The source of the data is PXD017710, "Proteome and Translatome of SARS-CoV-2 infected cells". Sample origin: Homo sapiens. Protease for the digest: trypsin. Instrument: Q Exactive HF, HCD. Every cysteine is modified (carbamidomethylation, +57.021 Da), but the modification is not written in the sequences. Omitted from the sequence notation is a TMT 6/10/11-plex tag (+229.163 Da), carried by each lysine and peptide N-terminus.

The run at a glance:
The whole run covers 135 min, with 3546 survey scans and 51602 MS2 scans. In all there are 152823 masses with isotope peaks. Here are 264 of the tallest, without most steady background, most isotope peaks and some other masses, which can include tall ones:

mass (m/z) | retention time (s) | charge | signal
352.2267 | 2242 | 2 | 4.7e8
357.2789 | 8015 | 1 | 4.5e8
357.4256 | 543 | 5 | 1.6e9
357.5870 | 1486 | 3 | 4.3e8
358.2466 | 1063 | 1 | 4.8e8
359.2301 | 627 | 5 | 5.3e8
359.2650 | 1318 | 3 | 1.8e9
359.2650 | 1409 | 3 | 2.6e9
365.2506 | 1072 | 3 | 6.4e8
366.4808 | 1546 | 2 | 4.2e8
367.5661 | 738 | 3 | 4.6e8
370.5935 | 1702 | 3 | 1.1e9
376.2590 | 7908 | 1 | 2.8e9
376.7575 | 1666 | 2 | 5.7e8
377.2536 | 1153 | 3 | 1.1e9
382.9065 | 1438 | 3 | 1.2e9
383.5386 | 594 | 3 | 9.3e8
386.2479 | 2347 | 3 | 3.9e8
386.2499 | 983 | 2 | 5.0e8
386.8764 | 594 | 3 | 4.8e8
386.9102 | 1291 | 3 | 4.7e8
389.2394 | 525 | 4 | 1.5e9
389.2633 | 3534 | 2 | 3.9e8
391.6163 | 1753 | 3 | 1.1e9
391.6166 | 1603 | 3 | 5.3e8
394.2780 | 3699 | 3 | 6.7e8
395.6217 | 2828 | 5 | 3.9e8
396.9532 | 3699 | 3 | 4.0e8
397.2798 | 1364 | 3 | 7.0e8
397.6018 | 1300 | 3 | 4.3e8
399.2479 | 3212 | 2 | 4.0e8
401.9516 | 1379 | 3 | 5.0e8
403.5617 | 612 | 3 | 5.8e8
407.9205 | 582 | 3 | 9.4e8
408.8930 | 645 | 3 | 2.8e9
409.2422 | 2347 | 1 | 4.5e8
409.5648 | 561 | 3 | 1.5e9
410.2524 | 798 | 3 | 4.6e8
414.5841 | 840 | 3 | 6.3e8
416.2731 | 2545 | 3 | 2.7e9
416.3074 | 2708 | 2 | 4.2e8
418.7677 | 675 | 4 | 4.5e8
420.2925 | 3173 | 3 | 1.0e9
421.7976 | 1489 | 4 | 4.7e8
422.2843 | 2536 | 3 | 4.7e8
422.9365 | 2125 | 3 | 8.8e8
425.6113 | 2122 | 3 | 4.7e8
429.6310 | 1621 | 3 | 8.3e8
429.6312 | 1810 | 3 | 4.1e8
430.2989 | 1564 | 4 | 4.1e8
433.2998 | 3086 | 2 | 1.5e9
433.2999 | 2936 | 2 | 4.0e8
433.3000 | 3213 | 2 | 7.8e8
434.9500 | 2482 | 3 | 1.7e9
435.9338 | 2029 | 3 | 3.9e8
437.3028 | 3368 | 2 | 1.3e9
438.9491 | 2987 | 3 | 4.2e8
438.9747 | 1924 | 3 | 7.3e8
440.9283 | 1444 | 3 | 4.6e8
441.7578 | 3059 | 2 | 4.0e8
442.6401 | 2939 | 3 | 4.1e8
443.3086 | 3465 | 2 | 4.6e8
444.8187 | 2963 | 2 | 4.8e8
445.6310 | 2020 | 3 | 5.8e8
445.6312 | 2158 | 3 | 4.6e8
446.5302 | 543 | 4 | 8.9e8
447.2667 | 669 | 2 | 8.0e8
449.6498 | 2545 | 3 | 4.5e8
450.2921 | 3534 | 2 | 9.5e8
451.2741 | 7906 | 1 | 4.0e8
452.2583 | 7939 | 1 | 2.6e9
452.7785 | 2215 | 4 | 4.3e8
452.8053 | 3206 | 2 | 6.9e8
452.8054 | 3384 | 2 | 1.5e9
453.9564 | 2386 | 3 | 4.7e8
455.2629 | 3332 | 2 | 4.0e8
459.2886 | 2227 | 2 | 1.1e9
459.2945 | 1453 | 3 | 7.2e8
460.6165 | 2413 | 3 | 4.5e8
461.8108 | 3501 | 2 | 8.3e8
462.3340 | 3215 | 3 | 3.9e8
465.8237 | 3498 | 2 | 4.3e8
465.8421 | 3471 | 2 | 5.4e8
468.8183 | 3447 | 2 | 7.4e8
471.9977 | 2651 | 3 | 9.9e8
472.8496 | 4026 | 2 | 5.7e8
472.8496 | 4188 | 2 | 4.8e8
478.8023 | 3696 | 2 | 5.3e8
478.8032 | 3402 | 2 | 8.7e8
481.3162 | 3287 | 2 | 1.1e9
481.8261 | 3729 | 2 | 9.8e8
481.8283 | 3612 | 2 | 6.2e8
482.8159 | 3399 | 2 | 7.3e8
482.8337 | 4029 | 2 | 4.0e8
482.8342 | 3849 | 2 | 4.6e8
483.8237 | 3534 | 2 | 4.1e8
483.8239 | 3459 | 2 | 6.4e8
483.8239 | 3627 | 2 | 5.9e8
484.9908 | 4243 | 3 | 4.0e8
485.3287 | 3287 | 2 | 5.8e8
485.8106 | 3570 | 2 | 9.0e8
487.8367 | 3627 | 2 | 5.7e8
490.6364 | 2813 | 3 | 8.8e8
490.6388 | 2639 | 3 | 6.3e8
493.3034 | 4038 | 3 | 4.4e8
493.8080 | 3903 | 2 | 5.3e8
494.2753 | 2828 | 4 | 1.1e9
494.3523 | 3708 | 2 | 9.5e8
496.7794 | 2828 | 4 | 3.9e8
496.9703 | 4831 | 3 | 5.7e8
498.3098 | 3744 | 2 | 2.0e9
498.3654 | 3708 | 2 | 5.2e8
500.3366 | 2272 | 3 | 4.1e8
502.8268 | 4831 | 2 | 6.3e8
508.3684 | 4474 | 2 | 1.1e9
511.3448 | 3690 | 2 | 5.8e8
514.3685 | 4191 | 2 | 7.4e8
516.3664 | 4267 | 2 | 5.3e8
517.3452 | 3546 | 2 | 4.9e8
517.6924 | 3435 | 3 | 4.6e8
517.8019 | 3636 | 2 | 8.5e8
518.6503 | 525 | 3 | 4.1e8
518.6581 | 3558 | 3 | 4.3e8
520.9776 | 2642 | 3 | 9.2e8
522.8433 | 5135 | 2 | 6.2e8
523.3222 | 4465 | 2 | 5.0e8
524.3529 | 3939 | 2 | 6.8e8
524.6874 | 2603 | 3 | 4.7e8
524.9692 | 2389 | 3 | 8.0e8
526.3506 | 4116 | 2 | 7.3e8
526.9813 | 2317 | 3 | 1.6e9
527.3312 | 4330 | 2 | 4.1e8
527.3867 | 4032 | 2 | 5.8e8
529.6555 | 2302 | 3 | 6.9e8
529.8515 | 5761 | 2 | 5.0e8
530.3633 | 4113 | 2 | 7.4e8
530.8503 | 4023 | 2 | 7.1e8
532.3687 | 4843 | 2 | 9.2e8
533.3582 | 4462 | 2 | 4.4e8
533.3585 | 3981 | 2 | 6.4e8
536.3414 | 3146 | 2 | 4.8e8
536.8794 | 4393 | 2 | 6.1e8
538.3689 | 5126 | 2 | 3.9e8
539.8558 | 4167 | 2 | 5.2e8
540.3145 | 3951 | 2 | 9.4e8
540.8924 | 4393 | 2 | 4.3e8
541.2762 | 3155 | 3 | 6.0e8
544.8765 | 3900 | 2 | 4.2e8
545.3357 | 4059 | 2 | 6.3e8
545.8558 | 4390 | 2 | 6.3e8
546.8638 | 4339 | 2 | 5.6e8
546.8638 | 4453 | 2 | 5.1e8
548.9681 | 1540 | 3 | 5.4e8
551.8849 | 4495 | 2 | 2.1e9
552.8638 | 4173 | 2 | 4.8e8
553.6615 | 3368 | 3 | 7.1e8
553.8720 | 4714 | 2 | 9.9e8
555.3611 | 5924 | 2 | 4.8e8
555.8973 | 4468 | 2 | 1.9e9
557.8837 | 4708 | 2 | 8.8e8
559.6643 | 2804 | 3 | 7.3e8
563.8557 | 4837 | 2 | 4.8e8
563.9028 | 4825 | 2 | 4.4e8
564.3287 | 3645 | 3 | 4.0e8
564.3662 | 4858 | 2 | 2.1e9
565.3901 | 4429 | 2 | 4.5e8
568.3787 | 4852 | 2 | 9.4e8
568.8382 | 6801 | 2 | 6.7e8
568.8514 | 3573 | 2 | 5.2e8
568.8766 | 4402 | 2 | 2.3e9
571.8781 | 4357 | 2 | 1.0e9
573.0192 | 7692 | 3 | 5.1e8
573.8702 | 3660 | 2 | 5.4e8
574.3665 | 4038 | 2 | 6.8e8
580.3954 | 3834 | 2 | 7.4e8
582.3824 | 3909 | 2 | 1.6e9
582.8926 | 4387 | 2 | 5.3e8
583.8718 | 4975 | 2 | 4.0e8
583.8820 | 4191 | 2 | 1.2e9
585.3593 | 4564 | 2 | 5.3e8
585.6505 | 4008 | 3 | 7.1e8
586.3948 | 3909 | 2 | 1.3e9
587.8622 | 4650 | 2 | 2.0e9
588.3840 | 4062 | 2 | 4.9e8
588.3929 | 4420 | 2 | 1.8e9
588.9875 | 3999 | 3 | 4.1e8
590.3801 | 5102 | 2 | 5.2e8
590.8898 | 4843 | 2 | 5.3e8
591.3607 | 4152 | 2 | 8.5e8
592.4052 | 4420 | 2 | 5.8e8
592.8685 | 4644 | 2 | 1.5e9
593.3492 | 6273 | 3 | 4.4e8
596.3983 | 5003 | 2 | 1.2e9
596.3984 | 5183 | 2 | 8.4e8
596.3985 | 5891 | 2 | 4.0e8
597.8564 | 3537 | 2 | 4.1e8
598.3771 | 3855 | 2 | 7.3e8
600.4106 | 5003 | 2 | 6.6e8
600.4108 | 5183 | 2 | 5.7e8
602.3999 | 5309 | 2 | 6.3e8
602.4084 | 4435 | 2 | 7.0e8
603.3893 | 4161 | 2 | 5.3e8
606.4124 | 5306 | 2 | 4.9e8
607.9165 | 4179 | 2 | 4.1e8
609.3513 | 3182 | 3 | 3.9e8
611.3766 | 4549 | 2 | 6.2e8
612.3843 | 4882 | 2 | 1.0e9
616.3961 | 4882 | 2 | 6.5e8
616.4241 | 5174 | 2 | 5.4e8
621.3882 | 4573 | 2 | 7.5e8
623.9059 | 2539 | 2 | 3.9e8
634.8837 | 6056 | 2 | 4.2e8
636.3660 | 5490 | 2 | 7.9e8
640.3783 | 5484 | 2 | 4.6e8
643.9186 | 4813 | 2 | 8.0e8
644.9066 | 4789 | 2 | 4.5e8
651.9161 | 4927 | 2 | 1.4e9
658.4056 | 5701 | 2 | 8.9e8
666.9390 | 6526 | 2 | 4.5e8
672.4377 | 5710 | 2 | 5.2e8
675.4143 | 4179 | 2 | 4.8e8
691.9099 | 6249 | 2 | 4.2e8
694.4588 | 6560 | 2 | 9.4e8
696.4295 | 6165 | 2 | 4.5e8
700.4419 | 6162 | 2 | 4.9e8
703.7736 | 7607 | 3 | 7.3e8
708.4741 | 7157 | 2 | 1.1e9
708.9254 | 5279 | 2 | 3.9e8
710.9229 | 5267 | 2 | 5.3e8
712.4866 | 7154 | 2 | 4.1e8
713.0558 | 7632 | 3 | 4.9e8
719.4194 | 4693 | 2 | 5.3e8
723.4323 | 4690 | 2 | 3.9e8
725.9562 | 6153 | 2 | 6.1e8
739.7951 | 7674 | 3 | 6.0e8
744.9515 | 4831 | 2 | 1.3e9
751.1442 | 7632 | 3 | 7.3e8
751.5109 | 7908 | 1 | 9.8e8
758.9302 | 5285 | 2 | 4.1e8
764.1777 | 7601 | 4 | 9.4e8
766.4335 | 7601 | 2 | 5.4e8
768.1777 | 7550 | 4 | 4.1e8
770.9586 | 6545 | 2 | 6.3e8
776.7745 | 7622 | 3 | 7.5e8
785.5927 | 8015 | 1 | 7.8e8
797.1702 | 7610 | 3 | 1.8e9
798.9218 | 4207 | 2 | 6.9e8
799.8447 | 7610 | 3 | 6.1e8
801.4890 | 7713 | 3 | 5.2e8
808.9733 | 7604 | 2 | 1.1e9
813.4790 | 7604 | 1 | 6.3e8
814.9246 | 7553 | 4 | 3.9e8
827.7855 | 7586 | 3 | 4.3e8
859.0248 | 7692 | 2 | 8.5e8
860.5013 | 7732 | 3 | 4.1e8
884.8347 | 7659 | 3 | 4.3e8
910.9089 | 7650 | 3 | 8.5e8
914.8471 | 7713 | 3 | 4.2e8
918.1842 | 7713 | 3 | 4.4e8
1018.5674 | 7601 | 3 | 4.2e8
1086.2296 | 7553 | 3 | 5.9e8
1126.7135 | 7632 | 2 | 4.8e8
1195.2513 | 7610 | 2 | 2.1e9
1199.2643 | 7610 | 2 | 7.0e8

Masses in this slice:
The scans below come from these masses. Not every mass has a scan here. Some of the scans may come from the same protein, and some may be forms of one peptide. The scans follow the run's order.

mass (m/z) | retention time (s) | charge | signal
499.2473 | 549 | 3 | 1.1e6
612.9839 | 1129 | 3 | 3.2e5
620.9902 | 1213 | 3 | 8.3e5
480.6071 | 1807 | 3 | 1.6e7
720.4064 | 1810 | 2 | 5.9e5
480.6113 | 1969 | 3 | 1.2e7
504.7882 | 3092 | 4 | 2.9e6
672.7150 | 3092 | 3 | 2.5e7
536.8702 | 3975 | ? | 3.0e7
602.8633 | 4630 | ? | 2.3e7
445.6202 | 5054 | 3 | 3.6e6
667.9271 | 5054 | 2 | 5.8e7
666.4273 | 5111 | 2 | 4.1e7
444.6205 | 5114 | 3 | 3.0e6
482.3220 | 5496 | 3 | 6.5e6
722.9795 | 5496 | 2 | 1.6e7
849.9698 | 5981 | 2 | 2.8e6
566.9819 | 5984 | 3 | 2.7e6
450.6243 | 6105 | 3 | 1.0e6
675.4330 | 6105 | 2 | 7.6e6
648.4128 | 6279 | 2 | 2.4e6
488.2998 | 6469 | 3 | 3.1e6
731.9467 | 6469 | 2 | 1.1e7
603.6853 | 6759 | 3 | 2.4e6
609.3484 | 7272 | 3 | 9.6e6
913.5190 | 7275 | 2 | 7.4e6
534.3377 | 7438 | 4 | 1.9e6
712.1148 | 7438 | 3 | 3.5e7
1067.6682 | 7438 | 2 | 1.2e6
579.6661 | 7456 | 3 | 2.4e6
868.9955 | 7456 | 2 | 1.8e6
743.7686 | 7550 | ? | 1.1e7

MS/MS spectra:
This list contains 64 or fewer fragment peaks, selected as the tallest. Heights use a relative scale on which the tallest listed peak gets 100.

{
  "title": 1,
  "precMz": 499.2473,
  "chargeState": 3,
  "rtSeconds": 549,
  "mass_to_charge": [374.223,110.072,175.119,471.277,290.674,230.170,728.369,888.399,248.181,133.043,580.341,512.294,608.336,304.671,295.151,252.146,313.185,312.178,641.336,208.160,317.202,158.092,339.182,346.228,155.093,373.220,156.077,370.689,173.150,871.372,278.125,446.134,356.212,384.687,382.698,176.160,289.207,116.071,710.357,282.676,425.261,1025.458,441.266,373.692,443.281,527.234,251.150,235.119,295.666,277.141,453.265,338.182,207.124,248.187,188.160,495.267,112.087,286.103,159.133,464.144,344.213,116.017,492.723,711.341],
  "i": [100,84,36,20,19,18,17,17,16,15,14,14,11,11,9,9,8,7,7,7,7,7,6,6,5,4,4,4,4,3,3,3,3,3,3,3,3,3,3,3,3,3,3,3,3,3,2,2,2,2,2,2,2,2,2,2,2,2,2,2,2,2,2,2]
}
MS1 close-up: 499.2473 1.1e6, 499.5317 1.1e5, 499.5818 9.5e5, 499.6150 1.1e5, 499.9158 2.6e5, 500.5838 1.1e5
Assigned peaks: 175.119 (y1), 312.178 (y2), 425.261 (y3), 512.294 (y4), 641.336 (y5), 728.369 (y6), 888.399 (y7), 1025.458 (y8), 317.202 (b1), 374.223 (b2), 471.277 (b3), 608.336 (b4), 304.671 (b4++), 384.687 (b5++), 492.723 (b7++), 158.092 (y1-NH3), 295.151 (y2-NH3), 495.267 (y4-NH3), 710.357 (y6-H2O), 711.341 (y6-NH3), 871.372 (y7-NH3), 356.212 (b2-H2O), 453.265 (b3-H2O), 295.666 (b4-H2O++), 527.234 (b8-H2O++), 289.207 (a1), 346.228 (a2), 443.281 (a3), 580.341 (a4), 207.124 (internal PH-CO), 235.119 (internal PH), 251.150 (internal IH), 338.182 (internal SIH), 464.144 (internal CSES), 110.072 (imm. H), 112.087 (imm. R-NH3), 133.043 (imm. C(cam)), 230.170 (tag ion)
Putative peptide: SGPHCSESIHR (very strong, 99%)

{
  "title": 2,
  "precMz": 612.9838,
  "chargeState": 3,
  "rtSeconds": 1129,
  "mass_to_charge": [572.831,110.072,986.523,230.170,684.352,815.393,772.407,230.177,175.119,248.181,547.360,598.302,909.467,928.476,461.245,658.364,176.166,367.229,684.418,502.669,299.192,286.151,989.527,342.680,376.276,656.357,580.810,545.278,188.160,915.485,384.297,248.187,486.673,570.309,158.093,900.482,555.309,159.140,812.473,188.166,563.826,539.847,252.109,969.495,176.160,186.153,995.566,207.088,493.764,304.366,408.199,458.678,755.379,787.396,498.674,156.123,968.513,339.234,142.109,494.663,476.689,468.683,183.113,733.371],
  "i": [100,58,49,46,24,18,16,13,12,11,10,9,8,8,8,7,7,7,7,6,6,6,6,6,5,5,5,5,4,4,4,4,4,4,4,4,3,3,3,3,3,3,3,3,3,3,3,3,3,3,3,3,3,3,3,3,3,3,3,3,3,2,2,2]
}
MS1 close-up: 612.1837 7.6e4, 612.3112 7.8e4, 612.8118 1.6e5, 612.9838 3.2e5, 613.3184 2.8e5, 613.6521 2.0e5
Assigned peaks: 175.119 (y1), 545.278 (y4), 658.364 (y5), 772.407 (y6), 909.467 (y7), 367.229 (b1), 555.309 (b3), 684.352 (b4), 342.680 (b4++), 815.393 (b5), 408.199 (b5++), 928.476 (b6), 158.093 (y1-NH3), 286.151 (y2-NH3), 755.379 (y6-NH3), 339.234 (a1), 656.357 (a4), 787.396 (a5), 900.482 (a6), 110.072 (imm. H), 230.170 (tag ion)
Putative peptide: HSTEMLHNLNQQR (very strong, 99%)

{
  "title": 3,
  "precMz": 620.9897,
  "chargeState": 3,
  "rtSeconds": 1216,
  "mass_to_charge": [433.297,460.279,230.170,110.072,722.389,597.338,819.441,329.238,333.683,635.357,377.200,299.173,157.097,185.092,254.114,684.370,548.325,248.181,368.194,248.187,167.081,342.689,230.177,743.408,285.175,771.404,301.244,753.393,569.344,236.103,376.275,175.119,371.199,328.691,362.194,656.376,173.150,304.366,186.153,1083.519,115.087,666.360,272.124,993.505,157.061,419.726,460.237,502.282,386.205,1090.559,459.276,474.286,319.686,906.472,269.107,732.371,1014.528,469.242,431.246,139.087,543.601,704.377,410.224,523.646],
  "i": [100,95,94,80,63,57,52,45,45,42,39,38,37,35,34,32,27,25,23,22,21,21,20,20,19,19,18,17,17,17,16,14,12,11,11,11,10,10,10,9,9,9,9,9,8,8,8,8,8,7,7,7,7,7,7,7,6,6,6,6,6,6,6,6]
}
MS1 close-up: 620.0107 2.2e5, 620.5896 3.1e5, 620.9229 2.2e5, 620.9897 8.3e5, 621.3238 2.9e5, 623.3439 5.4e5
Assigned peaks: 376.275 (y1), 433.297 (y2), 548.325 (y3), 635.357 (y4), 722.389 (y5), 819.441 (y6), 410.224 (y6++), 906.472 (y7), 993.505 (y8), 1090.559 (y9), 329.238 (b1), 460.279 (b2), 597.338 (b3), 299.173 (b3++), 684.370 (b4), 342.689 (b4++), 771.404 (b5), 386.205 (b5++), 704.377 (y5-H2O), 666.360 (b4-H2O), 333.683 (b4-H2O++), 753.393 (b5-H2O), 377.200 (b5-H2O++), 469.242 (b7-H2O++), 301.244 (a1), 569.344 (a3), 656.376 (a4), 743.408 (a5), 157.097 (internal SP-CO), 167.081 (internal SP-H2O), 185.092 (internal SP), 254.114 (internal SSP-H2O), 269.107 (internal MH), 272.124 (internal SSP), 110.072 (imm. H), 230.170 (tag ion)
Putative peptide: VMHSSPSSPSSDGK (very strong, 99%)

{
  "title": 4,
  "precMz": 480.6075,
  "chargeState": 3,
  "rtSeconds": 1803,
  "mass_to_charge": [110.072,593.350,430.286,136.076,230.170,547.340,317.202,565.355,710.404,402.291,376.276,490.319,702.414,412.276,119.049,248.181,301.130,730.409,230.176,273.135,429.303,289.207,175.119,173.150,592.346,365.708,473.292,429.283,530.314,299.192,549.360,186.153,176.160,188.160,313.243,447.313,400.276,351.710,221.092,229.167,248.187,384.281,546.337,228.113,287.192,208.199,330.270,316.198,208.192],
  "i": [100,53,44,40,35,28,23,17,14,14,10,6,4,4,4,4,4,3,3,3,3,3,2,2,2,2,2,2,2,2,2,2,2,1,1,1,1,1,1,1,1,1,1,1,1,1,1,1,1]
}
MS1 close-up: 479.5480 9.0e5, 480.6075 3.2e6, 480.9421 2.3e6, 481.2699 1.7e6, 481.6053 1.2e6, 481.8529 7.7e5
Assigned peaks: 376.276 (y1), 490.319 (y2), 547.340 (y3), 710.404 (y4), 317.202 (b1), 430.286 (b2), 593.350 (b3), 730.409 (b4), 365.708 (b4++), 473.292 (y2-NH3), 530.314 (y3-NH3), 412.276 (b2-H2O), 289.207 (a1), 402.291 (a2), 565.355 (a3), 702.414 (a4), 221.092 (internal YG), 273.135 (internal YH-CO), 301.130 (internal YH), 110.072 (imm. H), 136.076 (imm. Y), 230.170 (tag ion)
Putative peptide: SIYHYGNK (very strong, 99%)

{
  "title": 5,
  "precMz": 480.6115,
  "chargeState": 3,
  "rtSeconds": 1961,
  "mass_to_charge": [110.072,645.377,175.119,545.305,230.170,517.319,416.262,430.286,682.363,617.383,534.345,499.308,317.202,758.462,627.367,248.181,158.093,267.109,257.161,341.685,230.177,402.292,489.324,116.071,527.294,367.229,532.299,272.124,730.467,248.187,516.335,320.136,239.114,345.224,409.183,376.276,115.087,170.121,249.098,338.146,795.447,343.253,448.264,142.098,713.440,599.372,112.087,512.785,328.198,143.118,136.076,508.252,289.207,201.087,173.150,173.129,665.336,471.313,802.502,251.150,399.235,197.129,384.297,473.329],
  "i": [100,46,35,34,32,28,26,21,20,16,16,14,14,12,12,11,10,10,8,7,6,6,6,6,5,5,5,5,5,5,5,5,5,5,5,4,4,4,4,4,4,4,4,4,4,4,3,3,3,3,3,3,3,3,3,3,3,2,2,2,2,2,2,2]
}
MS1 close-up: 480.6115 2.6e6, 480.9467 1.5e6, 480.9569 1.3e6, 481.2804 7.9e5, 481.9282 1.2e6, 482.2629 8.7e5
Assigned peaks: 175.119 (y1), 345.224 (y3), 416.262 (y4), 545.305 (y5), 682.363 (y6), 341.685 (y6++), 795.447 (y7), 317.202 (b1), 430.286 (b2), 517.319 (b3), 645.377 (b4), 758.462 (b5), 448.264 (b6++), 512.785 (b7++), 158.093 (y1-NH3), 257.161 (y2-NH3), 328.198 (y3-NH3), 399.235 (y4-NH3), 527.294 (y5-H2O), 665.336 (y6-NH3), 499.308 (b3-H2O), 627.367 (b4-H2O), 289.207 (a1), 402.292 (a2), 489.324 (a3), 617.383 (a4), 730.467 (a5), 201.087 (internal EA), 239.114 (internal HE-CO), 249.098 (internal HE-H2O), 251.150 (internal IH), 267.109 (internal HE), 272.124 (internal EAA), 320.136 (internal HEA-H2O), 338.146 (internal HEA), 409.183 (internal HEAA), 508.252 (internal QIHE), 110.072 (imm. H), 112.087 (imm. R-NH3), 230.170 (tag ion)
Putative peptide: SLSQIHEAAVR (very strong, 99%)

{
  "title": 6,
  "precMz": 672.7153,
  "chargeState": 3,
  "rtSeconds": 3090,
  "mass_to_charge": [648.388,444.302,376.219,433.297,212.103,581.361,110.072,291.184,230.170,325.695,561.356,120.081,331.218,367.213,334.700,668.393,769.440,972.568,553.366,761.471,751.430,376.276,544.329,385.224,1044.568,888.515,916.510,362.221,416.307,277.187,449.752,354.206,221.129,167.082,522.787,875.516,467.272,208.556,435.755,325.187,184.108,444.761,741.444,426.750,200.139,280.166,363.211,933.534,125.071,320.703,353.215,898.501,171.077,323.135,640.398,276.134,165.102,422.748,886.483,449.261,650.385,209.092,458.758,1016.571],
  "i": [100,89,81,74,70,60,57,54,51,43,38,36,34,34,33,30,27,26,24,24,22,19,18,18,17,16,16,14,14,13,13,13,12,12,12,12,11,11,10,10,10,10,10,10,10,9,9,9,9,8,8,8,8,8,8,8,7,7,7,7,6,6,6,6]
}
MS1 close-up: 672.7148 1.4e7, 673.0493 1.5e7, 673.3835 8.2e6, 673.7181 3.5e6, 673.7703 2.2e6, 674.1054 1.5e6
Assigned peaks: 376.276 (y1), 433.297 (y2), 561.356 (y3), 648.388 (y4), 761.471 (y5), 875.516 (y6), 972.568 (y7), 331.218 (b1), 444.302 (b2), 581.361 (b3), 291.184 (b3++), 668.393 (b4), 334.700 (b4++), 769.440 (b5), 385.224 (b5++), 916.510 (b6), 458.758 (b6++), 1044.568 (b7), 522.787 (b7++), 544.329 (y3-NH3), 650.385 (b4-H2O), 325.695 (b4-H2O++), 751.430 (b5-H2O), 376.219 (b5-H2O++), 898.501 (b6-H2O), 449.752 (b6-H2O++), 416.307 (a2), 553.366 (a3), 640.398 (a4), 741.444 (a5), 888.515 (a6), 1016.571 (a7), 184.108 (internal PN-CO), 212.103 (internal PN), 276.134 (internal FQ), 325.187 (internal PNI), 110.072 (imm. H), 120.081 (imm. F), 230.170 (tag ion)
Putative peptide: TLHSTFQPNISQGK (very strong, 99%)

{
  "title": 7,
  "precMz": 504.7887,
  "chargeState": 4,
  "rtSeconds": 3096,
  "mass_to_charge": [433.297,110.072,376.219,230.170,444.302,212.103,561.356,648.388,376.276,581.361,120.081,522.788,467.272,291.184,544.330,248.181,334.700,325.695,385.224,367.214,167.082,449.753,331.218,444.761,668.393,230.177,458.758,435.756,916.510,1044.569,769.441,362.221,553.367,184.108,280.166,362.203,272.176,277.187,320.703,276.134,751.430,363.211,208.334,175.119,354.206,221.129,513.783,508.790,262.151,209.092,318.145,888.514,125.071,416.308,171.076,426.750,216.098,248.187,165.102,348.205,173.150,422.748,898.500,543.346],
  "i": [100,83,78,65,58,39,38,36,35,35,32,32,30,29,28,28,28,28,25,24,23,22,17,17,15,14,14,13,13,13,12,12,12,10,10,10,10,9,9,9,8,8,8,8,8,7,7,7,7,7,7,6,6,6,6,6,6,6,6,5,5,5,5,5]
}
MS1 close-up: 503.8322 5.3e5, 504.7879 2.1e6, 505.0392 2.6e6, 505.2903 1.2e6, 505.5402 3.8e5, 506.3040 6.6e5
Same neutral mass as scan 6, at another charge and at about the same time. Recurring here: scan 6's b6, b6++, b7, b7++, y1, y2, y3 and y4.
Assigned peaks: 376.276 (y1), 433.297 (y2), 561.356 (y3), 648.388 (y4), 331.218 (b1), 444.302 (b2), 581.361 (b3), 291.184 (b3++), 668.393 (b4), 334.700 (b4++), 769.441 (b5), 385.224 (b5++), 916.510 (b6), 458.758 (b6++), 1044.569 (b7), 522.788 (b7++), 543.346 (y3-H2O), 544.330 (y3-NH3), 325.695 (b4-H2O++), 751.430 (b5-H2O), 376.219 (b5-H2O++), 898.500 (b6-H2O), 449.753 (b6-H2O++), 513.783 (b7-H2O++), 416.308 (a2), 553.367 (a3), 888.514 (a6), 184.108 (internal PN-CO), 212.103 (internal PN), 216.098 (internal SQ), 276.134 (internal FQ), 110.072 (imm. H), 120.081 (imm. F), 230.170 (tag ion)
Putative peptide: TLHSTFQPNISQGK (very strong, 99%)

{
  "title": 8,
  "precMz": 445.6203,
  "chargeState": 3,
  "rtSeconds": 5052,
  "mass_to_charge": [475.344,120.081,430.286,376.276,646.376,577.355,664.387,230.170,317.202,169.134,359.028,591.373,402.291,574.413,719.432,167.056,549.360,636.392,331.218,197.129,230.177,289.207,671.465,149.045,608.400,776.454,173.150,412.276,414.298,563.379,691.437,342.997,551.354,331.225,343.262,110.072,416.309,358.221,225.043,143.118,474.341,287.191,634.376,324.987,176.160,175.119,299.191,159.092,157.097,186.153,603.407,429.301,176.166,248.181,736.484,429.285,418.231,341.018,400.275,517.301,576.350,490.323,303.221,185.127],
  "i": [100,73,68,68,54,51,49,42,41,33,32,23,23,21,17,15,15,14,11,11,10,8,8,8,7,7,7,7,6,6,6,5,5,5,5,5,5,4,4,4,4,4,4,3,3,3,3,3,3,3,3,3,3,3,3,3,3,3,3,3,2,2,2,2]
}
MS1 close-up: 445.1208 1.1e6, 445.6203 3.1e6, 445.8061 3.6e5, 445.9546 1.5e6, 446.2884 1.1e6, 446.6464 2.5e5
Assigned peaks: 376.276 (y1), 475.344 (y2), 574.413 (y3), 671.465 (y4), 317.202 (b1), 430.286 (b2), 577.355 (b3), 664.387 (b4), 412.276 (b2-H2O), 646.376 (b4-H2O), 289.207 (a1), 402.291 (a2), 549.360 (a3), 636.392 (a4), 169.134 (internal PV-CO), 197.129 (internal PV), 120.081 (imm. F), 230.170 (tag ion)
Putative peptide: SIFSPVVK (very strong, 99%)

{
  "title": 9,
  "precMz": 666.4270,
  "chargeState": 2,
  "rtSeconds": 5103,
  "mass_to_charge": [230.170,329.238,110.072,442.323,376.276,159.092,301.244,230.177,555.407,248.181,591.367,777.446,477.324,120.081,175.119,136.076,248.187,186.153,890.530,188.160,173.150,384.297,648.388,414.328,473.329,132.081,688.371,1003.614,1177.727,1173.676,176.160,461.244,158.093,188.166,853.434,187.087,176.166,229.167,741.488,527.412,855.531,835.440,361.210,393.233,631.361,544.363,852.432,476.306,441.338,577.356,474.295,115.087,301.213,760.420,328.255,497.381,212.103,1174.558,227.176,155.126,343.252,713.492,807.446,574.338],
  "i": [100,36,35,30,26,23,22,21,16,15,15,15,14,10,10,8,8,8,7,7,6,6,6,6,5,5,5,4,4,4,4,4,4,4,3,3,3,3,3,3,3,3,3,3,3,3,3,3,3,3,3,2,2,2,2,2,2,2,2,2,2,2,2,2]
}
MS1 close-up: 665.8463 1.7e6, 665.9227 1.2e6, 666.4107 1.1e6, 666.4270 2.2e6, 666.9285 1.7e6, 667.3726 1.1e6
Assigned peaks: 376.276 (y1), 477.324 (y2), 591.367 (y3), 777.446 (y4), 890.530 (y5), 1003.614 (y6), 329.238 (b1), 442.323 (b2), 555.407 (b3), 741.488 (b4), 855.531 (b5), 574.338 (y3-NH3), 760.420 (y4-NH3), 301.244 (a1), 414.328 (a2), 527.412 (a3), 713.492 (a4), 159.092 (imm. W), 230.170 (tag ion)
Putative peptide: VIIWNTK (very strong, 99%)

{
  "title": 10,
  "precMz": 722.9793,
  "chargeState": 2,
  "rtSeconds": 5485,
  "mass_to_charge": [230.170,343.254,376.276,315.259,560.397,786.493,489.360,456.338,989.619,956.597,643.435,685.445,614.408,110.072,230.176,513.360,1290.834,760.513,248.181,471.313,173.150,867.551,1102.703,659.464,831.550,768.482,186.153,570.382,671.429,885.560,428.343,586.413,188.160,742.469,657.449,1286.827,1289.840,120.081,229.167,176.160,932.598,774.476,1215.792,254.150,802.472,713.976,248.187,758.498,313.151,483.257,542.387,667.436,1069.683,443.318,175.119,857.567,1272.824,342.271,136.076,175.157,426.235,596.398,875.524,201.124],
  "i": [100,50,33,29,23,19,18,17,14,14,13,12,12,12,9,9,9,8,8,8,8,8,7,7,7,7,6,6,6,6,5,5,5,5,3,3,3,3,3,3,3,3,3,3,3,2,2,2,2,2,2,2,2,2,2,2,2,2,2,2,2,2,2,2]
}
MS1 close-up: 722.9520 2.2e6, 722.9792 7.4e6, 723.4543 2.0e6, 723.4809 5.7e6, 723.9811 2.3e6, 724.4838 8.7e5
Assigned peaks: 376.276 (y1), 489.360 (y2), 560.397 (y3), 659.464 (y4), 760.513 (y5), 831.550 (y6), 932.598 (y7), 989.619 (y8), 1102.703 (y9), 343.254 (b1), 456.338 (b2), 513.360 (b3), 614.408 (b4), 685.445 (b5), 786.493 (b6), 885.560 (b7), 956.597 (b8), 1069.683 (b9), 542.387 (y3-H2O), 596.398 (b4-H2O), 667.436 (b5-H2O), 768.482 (b6-H2O), 867.551 (b7-H2O), 315.259 (a1), 428.343 (a2), 586.413 (a4), 657.449 (a5), 758.498 (a6), 857.567 (a7), 713.976 (precursor-H2O++), 201.124 (internal TV), 230.170 (tag ion)
Putative peptide: LIGTATVALK (very strong, 99%)
Likely co-fragmented peptide: LQVTMPGIK (2+, m/z 722.95): 471.313 (b2), 570.382 (b3), 643.435 (y4), 671.429 (b4), 774.476 (y5), 802.472 (b5), 875.524 (y6)

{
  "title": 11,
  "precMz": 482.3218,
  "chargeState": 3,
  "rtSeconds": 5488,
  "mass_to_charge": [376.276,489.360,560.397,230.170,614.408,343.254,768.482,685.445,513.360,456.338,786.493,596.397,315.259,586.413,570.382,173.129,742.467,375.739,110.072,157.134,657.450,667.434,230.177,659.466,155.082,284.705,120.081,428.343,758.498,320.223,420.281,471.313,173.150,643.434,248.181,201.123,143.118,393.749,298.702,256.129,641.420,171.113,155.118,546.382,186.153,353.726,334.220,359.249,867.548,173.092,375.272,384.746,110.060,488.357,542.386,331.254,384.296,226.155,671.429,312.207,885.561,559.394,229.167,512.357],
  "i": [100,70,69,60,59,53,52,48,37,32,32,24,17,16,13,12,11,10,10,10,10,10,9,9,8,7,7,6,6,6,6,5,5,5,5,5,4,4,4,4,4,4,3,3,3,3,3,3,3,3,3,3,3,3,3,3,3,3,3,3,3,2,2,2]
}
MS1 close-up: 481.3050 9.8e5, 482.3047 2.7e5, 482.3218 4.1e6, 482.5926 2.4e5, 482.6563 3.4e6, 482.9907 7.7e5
The same neutral mass as scan 10, in a different charge state and at about the same time. Recurring here: that scan's b4, b5, b6, b7, y1, y2, y3 and y4.
Assigned peaks: 376.276 (y1), 489.360 (y2), 560.397 (y3), 659.466 (y4), 343.254 (b1), 456.338 (b2), 513.360 (b3), 614.408 (b4), 685.445 (b5), 786.493 (b6), 885.561 (b7), 359.249 (y1-NH3), 542.386 (y3-H2O), 596.397 (b4-H2O), 667.434 (b5-H2O), 768.482 (b6-H2O), 867.548 (b7-H2O), 315.259 (a1), 428.343 (a2), 586.413 (a4), 657.450 (a5), 758.498 (a6), 143.118 (internal IG-CO), 155.082 (internal TA-H2O), 171.113 (internal IG), 173.092 (internal TA), 173.129 (internal TV-CO), 201.123 (internal TV), 230.170 (tag ion)
Putative peptide: LIGTATVALK (very strong, 99%)
Likely co-fragmented peptide: LQVTMPGIK (3+, m/z 482.30): 471.313 (b2), 546.382 (y3), 570.382 (b3), 643.434 (y4), 671.429 (b4)

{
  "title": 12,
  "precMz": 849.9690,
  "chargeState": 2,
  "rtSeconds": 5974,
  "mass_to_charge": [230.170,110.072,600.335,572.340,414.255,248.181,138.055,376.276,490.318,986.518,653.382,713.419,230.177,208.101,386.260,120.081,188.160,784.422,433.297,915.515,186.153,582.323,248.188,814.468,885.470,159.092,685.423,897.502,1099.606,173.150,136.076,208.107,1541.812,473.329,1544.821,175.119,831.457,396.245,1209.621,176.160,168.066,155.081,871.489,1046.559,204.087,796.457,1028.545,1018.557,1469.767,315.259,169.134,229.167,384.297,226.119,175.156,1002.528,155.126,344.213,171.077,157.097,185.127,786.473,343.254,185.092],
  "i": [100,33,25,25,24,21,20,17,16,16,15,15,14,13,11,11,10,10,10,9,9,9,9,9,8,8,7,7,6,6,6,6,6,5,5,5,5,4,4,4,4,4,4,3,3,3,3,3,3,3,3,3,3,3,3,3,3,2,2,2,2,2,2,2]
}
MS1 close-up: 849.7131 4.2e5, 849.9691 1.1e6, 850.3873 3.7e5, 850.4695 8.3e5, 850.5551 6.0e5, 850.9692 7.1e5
Assigned peaks: 376.276 (y1), 433.297 (y2), 490.318 (y3), 653.382 (y4), 784.422 (y5), 885.470 (y6), 986.518 (y7), 1099.606 (y8), 414.255 (b2), 600.335 (b3), 713.419 (b4), 814.468 (b5), 915.515 (b6), 1046.559 (b7), 1209.621 (b8), 396.245 (b2-H2O), 582.323 (b3-H2O), 796.457 (b5-H2O), 897.502 (b6-H2O), 1028.545 (b7-H2O), 386.260 (a2), 572.340 (a3), 685.423 (a4), 786.473 (a5), 1018.557 (a7), 136.076 (imm. Y), 159.092 (imm. W), 230.170 (tag ion)
Putative peptide: PSWITTMYGGK (very strong, 99%)

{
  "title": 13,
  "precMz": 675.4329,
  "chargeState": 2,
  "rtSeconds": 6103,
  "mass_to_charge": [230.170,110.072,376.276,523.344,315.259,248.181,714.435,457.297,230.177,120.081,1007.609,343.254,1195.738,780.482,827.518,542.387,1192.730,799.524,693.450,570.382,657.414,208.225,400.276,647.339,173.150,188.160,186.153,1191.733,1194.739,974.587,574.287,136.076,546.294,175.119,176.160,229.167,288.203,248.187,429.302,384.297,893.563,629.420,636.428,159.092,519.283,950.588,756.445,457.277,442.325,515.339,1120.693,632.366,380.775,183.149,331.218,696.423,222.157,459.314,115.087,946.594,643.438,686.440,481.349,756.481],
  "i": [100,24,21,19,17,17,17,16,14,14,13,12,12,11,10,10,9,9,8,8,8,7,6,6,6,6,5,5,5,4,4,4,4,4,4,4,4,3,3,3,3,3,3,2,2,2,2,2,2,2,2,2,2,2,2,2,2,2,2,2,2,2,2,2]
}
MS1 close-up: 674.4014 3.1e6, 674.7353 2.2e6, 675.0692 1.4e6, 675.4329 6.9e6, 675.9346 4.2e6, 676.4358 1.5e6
Assigned peaks: 376.276 (y1), 523.344 (y2), 636.428 (y3), 693.450 (y4), 780.482 (y5), 893.563 (y6), 950.588 (y7), 1007.609 (y8), 343.254 (b1), 400.276 (b2), 457.297 (b3), 570.382 (b4), 657.414 (b5), 714.435 (b6), 827.518 (b7), 974.587 (b8), 696.423 (b6-H2O), 315.259 (a1), 429.302 (a3), 542.387 (a4), 629.420 (a5), 686.440 (a6), 799.524 (a7), 946.594 (a8), 120.081 (imm. F), 230.170 (tag ion)
Putative peptide: IGGISGIFK (very strong, 99%)

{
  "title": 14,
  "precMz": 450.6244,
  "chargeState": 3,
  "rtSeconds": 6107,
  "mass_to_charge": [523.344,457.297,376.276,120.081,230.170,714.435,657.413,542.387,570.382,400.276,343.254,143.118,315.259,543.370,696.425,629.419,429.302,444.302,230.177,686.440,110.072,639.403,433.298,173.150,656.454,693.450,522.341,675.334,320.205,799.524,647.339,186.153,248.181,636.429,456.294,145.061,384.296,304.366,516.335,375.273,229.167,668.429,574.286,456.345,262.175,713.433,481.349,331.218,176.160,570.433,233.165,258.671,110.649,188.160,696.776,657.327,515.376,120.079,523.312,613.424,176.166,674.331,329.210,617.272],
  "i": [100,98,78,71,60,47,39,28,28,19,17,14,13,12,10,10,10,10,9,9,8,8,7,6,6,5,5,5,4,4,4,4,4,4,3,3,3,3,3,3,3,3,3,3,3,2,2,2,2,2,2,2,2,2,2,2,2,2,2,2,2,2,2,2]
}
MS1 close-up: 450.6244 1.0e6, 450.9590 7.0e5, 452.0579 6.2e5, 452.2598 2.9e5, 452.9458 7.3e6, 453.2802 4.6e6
Same neutral mass as scan 13, at another charge and at about the same time. Shared peaks include scan 13's b3, b4, b5, b6, y1, y2, y3 and y4.
Assigned peaks: 376.276 (y1), 523.344 (y2), 262.175 (y2++), 636.429 (y3), 693.450 (y4), 343.254 (b1), 400.276 (b2), 457.297 (b3), 570.382 (b4), 657.413 (b5), 714.435 (b6), 639.403 (b5-H2O), 696.425 (b6-H2O), 315.259 (a1), 429.302 (a3), 542.387 (a4), 629.419 (a5), 686.440 (a6), 145.061 (internal SG), 120.081 (imm. F), 230.170 (tag ion)
Putative peptide: IGGISGIFK (very strong, 99%)

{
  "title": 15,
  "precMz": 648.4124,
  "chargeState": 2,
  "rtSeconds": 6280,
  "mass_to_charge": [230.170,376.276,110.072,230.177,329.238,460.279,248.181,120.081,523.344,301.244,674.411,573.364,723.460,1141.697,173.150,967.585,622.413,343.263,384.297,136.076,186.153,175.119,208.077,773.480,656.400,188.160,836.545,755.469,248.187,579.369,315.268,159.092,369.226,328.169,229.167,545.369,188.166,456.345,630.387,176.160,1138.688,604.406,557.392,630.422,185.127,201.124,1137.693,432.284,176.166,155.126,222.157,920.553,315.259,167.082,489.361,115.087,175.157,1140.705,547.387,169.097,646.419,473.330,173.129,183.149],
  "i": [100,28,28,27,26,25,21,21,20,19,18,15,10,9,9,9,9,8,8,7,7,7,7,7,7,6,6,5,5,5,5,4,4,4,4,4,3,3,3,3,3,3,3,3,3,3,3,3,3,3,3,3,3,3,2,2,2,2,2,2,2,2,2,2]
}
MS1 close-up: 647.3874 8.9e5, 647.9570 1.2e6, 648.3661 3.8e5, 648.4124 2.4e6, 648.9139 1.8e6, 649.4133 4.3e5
Assigned peaks: 376.276 (y1), 523.344 (y2), 622.413 (y3), 723.460 (y4), 836.545 (y5), 967.585 (y6), 329.238 (b1), 460.279 (b2), 573.364 (b3), 674.411 (b4), 773.480 (b5), 920.553 (b6), 604.406 (y3-H2O), 656.400 (b4-H2O), 755.469 (b5-H2O), 301.244 (a1), 432.284 (a2), 545.369 (a3), 646.419 (a4), 173.129 (internal TV-CO), 201.124 (internal TV), 120.081 (imm. F), 230.170 (tag ion)
Putative peptide: VMLTVFK (very strong, 99%)

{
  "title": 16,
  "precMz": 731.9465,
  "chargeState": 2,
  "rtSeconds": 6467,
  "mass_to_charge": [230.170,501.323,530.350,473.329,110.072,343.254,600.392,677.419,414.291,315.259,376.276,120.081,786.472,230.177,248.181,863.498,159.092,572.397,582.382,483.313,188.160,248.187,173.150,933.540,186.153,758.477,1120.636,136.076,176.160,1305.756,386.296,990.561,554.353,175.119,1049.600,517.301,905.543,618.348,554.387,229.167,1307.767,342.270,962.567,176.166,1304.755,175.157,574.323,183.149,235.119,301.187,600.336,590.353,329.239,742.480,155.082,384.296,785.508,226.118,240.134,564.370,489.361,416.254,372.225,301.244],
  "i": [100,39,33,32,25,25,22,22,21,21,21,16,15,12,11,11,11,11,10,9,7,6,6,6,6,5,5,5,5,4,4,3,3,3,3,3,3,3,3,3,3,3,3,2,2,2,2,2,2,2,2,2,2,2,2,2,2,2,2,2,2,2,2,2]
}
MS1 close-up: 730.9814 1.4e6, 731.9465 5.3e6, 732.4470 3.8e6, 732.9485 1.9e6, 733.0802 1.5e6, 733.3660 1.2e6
Assigned peaks: 376.276 (y1), 473.329 (y2), 530.350 (y3), 677.419 (y4), 863.498 (y5), 962.567 (y6), 1049.600 (y7), 1120.636 (y8), 343.254 (b1), 414.291 (b2), 501.323 (b3), 600.392 (b4), 786.472 (b5), 933.540 (b6), 990.561 (b7), 483.313 (b3-H2O), 582.382 (b4-H2O), 315.259 (a1), 386.296 (a2), 572.397 (a4), 758.477 (a5), 905.543 (a6), 155.082 (internal GP), 120.081 (imm. F), 159.092 (imm. W), 230.170 (tag ion)
Putative peptide: IASVWFGPK (very strong, 99%)

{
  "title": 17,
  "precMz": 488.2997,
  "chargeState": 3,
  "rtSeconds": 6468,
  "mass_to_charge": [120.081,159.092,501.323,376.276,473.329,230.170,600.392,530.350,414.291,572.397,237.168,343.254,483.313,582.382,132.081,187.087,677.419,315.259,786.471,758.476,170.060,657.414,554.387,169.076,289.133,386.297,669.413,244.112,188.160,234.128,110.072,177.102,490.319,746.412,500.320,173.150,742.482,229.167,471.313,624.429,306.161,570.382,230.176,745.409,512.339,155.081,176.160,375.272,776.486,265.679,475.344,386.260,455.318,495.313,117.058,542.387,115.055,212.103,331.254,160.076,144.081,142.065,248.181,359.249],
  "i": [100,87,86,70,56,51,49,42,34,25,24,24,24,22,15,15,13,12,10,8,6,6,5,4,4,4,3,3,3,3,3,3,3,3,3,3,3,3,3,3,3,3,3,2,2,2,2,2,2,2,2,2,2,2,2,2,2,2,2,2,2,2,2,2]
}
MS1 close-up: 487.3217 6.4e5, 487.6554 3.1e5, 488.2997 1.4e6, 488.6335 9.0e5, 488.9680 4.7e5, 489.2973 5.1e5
Same neutral mass as scan 16, at another charge and at about the same time. Shared peaks include scan 16's b2, b3, b4, b5, y1, y2, y3 and y4.
Assigned peaks: 376.276 (y1), 473.329 (y2), 237.168 (y2++), 530.350 (y3), 265.679 (y3++), 677.419 (y4), 343.254 (b1), 414.291 (b2), 501.323 (b3), 600.392 (b4), 786.471 (b5), 359.249 (y1-NH3), 455.318 (y2-H2O), 512.339 (y3-H2O), 483.313 (b3-H2O), 582.382 (b4-H2O), 315.259 (a1), 386.297 (a2), 572.397 (a4), 758.476 (a5), 155.081 (internal GP), 120.081 (imm. F), 159.092 (imm. W), 230.170 (tag ion)
Putative peptide: IASVWFGPK (very strong, 99%)

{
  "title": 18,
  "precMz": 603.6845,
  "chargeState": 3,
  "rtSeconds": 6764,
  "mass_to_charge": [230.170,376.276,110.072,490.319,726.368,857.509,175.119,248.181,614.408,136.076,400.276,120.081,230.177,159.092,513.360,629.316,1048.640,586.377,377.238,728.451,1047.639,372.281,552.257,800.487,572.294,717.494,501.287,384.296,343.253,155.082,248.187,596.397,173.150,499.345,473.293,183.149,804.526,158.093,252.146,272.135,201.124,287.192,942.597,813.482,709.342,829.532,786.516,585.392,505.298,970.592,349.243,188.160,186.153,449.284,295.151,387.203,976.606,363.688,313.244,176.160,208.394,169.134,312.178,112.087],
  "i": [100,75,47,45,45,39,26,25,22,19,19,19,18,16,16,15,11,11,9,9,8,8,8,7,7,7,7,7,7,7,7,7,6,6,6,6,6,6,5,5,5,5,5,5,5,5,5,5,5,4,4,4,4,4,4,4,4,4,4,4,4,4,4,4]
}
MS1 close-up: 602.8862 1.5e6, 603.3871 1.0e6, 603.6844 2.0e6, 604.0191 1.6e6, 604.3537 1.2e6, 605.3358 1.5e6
Assigned peaks: 175.119 (y1), 312.178 (y2), 572.294 (y4), 629.316 (y5), 726.368 (y6), 363.688 (y6++), 287.192 (b1), 400.276 (b2), 513.360 (b3), 614.408 (b4), 800.487 (b5), 857.509 (b6), 970.592 (b7), 158.093 (y1-NH3), 295.151 (y2-NH3), 709.342 (y6-NH3), 596.397 (b4-H2O), 372.281 (a2), 942.597 (a7), 552.257 (internal PGPYH), 110.072 (imm. H), 112.087 (imm. R-NH3), 136.076 (imm. Y), 159.092 (imm. W), 230.170 (tag ion)
Putative peptide: GIITWGLLPGPYHR (very strong, 99%)

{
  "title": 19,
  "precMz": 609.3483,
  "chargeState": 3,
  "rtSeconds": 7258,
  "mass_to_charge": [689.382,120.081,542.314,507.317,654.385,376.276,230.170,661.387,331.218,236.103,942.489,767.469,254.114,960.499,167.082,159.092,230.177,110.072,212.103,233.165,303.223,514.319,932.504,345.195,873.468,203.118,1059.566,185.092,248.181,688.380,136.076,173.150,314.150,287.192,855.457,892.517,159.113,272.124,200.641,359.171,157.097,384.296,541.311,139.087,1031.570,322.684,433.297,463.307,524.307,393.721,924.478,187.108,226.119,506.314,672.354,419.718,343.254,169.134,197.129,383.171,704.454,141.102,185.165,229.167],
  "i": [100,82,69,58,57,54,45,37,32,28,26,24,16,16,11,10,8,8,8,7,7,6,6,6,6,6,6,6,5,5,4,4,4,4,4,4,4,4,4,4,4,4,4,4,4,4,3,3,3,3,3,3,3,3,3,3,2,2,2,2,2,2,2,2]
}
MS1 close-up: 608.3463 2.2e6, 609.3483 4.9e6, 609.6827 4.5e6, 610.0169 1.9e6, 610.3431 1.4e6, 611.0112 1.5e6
Assigned peaks: 376.276 (y1), 507.317 (y2), 654.385 (y3), 767.469 (y4), 331.218 (b1), 542.314 (b3), 689.382 (b4), 873.468 (b6), 960.499 (b7), 1059.566 (b8), 524.307 (b3-H2O), 672.354 (b4-NH3), 855.457 (b6-H2O), 942.489 (b7-H2O), 303.223 (a1), 514.319 (a3), 661.387 (a4), 932.504 (a7), 1031.570 (a8), 157.097 (internal PS-CO), 159.113 (internal SV-CO), 167.082 (internal PS-H2O), 185.092 (internal PS), 187.108 (internal SV), 212.103 (internal PN), 254.114 (internal PSS-H2O), 272.124 (internal PSS), 359.171 (internal PNF), 120.081 (imm. F), 230.170 (tag ion)
Putative peptide: TPNFPSSVLFMK (very strong, 99%)

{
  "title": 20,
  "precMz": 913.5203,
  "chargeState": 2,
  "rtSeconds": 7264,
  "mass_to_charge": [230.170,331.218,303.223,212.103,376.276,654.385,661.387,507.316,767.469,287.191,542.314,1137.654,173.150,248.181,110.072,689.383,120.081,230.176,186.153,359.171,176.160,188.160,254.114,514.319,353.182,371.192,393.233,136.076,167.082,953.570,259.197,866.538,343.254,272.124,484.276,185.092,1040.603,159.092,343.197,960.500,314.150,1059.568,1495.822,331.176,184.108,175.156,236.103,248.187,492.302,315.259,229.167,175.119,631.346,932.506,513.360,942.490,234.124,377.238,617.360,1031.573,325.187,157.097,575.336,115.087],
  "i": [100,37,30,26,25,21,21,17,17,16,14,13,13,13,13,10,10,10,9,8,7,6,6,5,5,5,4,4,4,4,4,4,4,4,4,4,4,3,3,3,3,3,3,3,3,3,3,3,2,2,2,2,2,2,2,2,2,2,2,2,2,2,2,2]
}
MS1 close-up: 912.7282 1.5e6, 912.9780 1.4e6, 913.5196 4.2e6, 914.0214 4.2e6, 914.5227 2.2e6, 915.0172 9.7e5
Same neutral mass as scan 19, in a different charge state and at about the same time. Shared peaks include scan 19's b3, b4, b7, b8, y1, y2, y3 and y4.
Assigned peaks: 376.276 (y1), 507.316 (y2), 654.385 (y3), 767.469 (y4), 866.538 (y5), 953.570 (y6), 1040.603 (y7), 1137.654 (y8), 1495.822 (y11), 331.218 (b1), 542.314 (b3), 689.383 (b4), 960.500 (b7), 1059.568 (b8), 942.490 (b7-H2O), 303.223 (a1), 514.319 (a3), 661.387 (a4), 932.506 (a7), 1031.573 (a8), 254.114 (internal PSS-H2O), 272.124 (internal PSS), 359.171 (internal PNF), 371.192 (internal PSSV), 484.276 (internal PSSVL), 631.346 (internal PSSVLF), 120.081 (imm. F), 230.170 (tag ion)
Putative peptide: TPNFPSSVLFMK (very strong, 99%)

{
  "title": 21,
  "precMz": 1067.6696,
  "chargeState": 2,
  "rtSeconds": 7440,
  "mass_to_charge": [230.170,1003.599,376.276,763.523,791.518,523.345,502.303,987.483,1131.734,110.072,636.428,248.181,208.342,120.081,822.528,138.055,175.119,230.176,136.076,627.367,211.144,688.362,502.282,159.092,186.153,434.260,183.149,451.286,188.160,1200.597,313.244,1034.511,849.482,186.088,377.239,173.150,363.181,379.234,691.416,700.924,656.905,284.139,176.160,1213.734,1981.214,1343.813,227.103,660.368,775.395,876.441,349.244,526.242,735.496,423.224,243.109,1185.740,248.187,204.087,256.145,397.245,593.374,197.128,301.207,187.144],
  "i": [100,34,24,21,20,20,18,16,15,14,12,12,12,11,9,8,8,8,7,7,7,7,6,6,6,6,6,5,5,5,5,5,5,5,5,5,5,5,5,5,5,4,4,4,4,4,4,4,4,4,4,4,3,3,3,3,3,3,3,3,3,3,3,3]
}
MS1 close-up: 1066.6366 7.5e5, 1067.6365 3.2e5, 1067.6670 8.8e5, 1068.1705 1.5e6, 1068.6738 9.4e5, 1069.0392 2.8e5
Assigned peaks: 376.276 (y1), 523.345 (y2), 636.428 (y3), 735.496 (y4), 822.528 (y5), 1131.734 (y8), 1343.813 (y10), 377.239 (b1), 434.260 (b2), 791.518 (b3), 1003.599 (b5), 1213.734 (b7), 656.905 (b8++), 691.416 (b9-H2O++), 349.244 (a1), 763.523 (a3), 1185.740 (a7), 397.245 (internal PIVS), 423.224 (internal PDPI), 627.367 (internal GKPD), 120.081 (imm. F), 230.170 (tag ion)
Putative peptide: FGKPDPIVSVIFK (very strong, 99%)

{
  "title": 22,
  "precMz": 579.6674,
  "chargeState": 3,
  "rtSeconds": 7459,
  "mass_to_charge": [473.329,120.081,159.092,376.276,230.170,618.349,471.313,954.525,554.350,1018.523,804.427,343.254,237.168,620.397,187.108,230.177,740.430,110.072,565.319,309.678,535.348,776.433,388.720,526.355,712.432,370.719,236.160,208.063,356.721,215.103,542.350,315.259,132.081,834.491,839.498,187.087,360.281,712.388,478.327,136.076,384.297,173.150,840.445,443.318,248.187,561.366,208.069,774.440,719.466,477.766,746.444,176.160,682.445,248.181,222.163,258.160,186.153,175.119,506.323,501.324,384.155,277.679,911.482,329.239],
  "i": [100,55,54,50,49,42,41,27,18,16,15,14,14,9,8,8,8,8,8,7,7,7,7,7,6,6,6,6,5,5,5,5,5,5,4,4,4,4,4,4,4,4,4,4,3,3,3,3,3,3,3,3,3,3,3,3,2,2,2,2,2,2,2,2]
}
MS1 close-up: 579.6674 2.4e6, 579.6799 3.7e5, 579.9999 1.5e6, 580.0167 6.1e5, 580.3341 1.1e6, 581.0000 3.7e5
Assigned peaks: 376.276 (y1), 473.329 (y2), 237.168 (y2++), 620.397 (y3), 719.466 (y4), 834.491 (y5), 343.254 (b1), 471.313 (b2), 618.349 (b3), 804.427 (b4), 1018.523 (b6), 554.350 (b3-CH4SO), 740.430 (b4-CH4SO), 839.498 (b5-CH4SO), 954.525 (b6-CH4SO), 315.259 (a1), 443.318 (a2), 776.433 (a4), 187.108 (internal VD-CO), 215.103 (internal VD), 120.081 (imm. F), 159.092 (imm. W), 230.170 (tag ion)
Putative peptide: LQM[+15.9949]WVDVFPK (very strong, 99%)

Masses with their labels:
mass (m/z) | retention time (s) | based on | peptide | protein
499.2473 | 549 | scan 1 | SGPHCSESIHR | PRCP
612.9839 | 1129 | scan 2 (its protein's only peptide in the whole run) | HSTEMLHNLNQQR | PATZ1 (rests on one peptide)
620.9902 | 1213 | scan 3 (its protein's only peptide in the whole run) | VMHSSPSSPSSDGK | OSBP2 (rests on one peptide)
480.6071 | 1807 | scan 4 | SIYHYGNK | DBR1
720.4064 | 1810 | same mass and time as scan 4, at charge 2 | SIYHYGNK | DBR1
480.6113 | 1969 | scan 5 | SLSQIHEAAVR | MYOF
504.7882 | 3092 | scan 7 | TLHSTFQPNISQGK | MYOF
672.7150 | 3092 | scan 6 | TLHSTFQPNISQGK | MYOF
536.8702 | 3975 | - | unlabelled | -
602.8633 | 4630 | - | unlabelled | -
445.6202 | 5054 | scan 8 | SIFSPVVK | MYOF
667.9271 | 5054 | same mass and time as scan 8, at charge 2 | SIFSPVVK | MYOF
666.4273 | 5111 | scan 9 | VIIWNTK | MYOF
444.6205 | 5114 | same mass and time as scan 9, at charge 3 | VIIWNTK | MYOF
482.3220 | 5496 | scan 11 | LIGTATVALK | MYOF
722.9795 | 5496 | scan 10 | LIGTATVALK | MYOF
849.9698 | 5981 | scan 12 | PSWITTMYGGK | PRCP
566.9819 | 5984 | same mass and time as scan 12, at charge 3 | PSWITTMYGGK | PRCP
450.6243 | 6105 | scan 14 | IGGISGIFK | DBR1
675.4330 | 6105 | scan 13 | IGGISGIFK | DBR1
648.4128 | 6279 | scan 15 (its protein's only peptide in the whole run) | VMLTVFK | NAA40 (rests on one peptide)
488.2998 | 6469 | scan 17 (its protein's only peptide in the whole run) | IASVWFGPK | FLVCR1 (rests on one peptide)
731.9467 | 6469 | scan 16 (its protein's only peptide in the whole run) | IASVWFGPK | FLVCR1 (rests on one peptide)
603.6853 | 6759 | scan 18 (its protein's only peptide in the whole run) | GIITWGLLPGPYHR | MSTO1 (rests on one peptide)
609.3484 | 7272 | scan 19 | TPNFPSSVLFMK | MYOF
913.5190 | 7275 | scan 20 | TPNFPSSVLFMK | MYOF
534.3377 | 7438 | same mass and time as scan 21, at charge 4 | FGKPDPIVSVIFK | MYOF
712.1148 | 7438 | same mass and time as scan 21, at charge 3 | FGKPDPIVSVIFK | MYOF
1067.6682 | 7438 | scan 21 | FGKPDPIVSVIFK | MYOF
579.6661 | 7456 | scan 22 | LQM[+15.9949]WVDVFPK | MYOF
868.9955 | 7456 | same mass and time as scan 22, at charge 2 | LQM[+15.9949]WVDVFPK | MYOF
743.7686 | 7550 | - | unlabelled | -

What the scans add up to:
- Scans 1 and 12: 2 peptides of Lysosomal Pro-X carboxypeptidase (PRCP, P42785). These scans cover residues 229-239 and 404-414 of its 496 residues.
- Scans 4, 13 and 14: 2 peptides of Lariat debranching enzyme (DBR1, Q9UK59). These scans cover residues 120-128 and 179-186 of its 544 residues.
- Scans 5, 6, 7, 8, 9, 10, 11, 19, 20, 21 and 22: 8 peptides of Myoferlin (MYOF, Q9NZM1). These scans cover residues 17-29, 80-89, 729-739, 1230-1237, 1349-1360, 1746-1769 and 1792-1798 of its 2061 residues.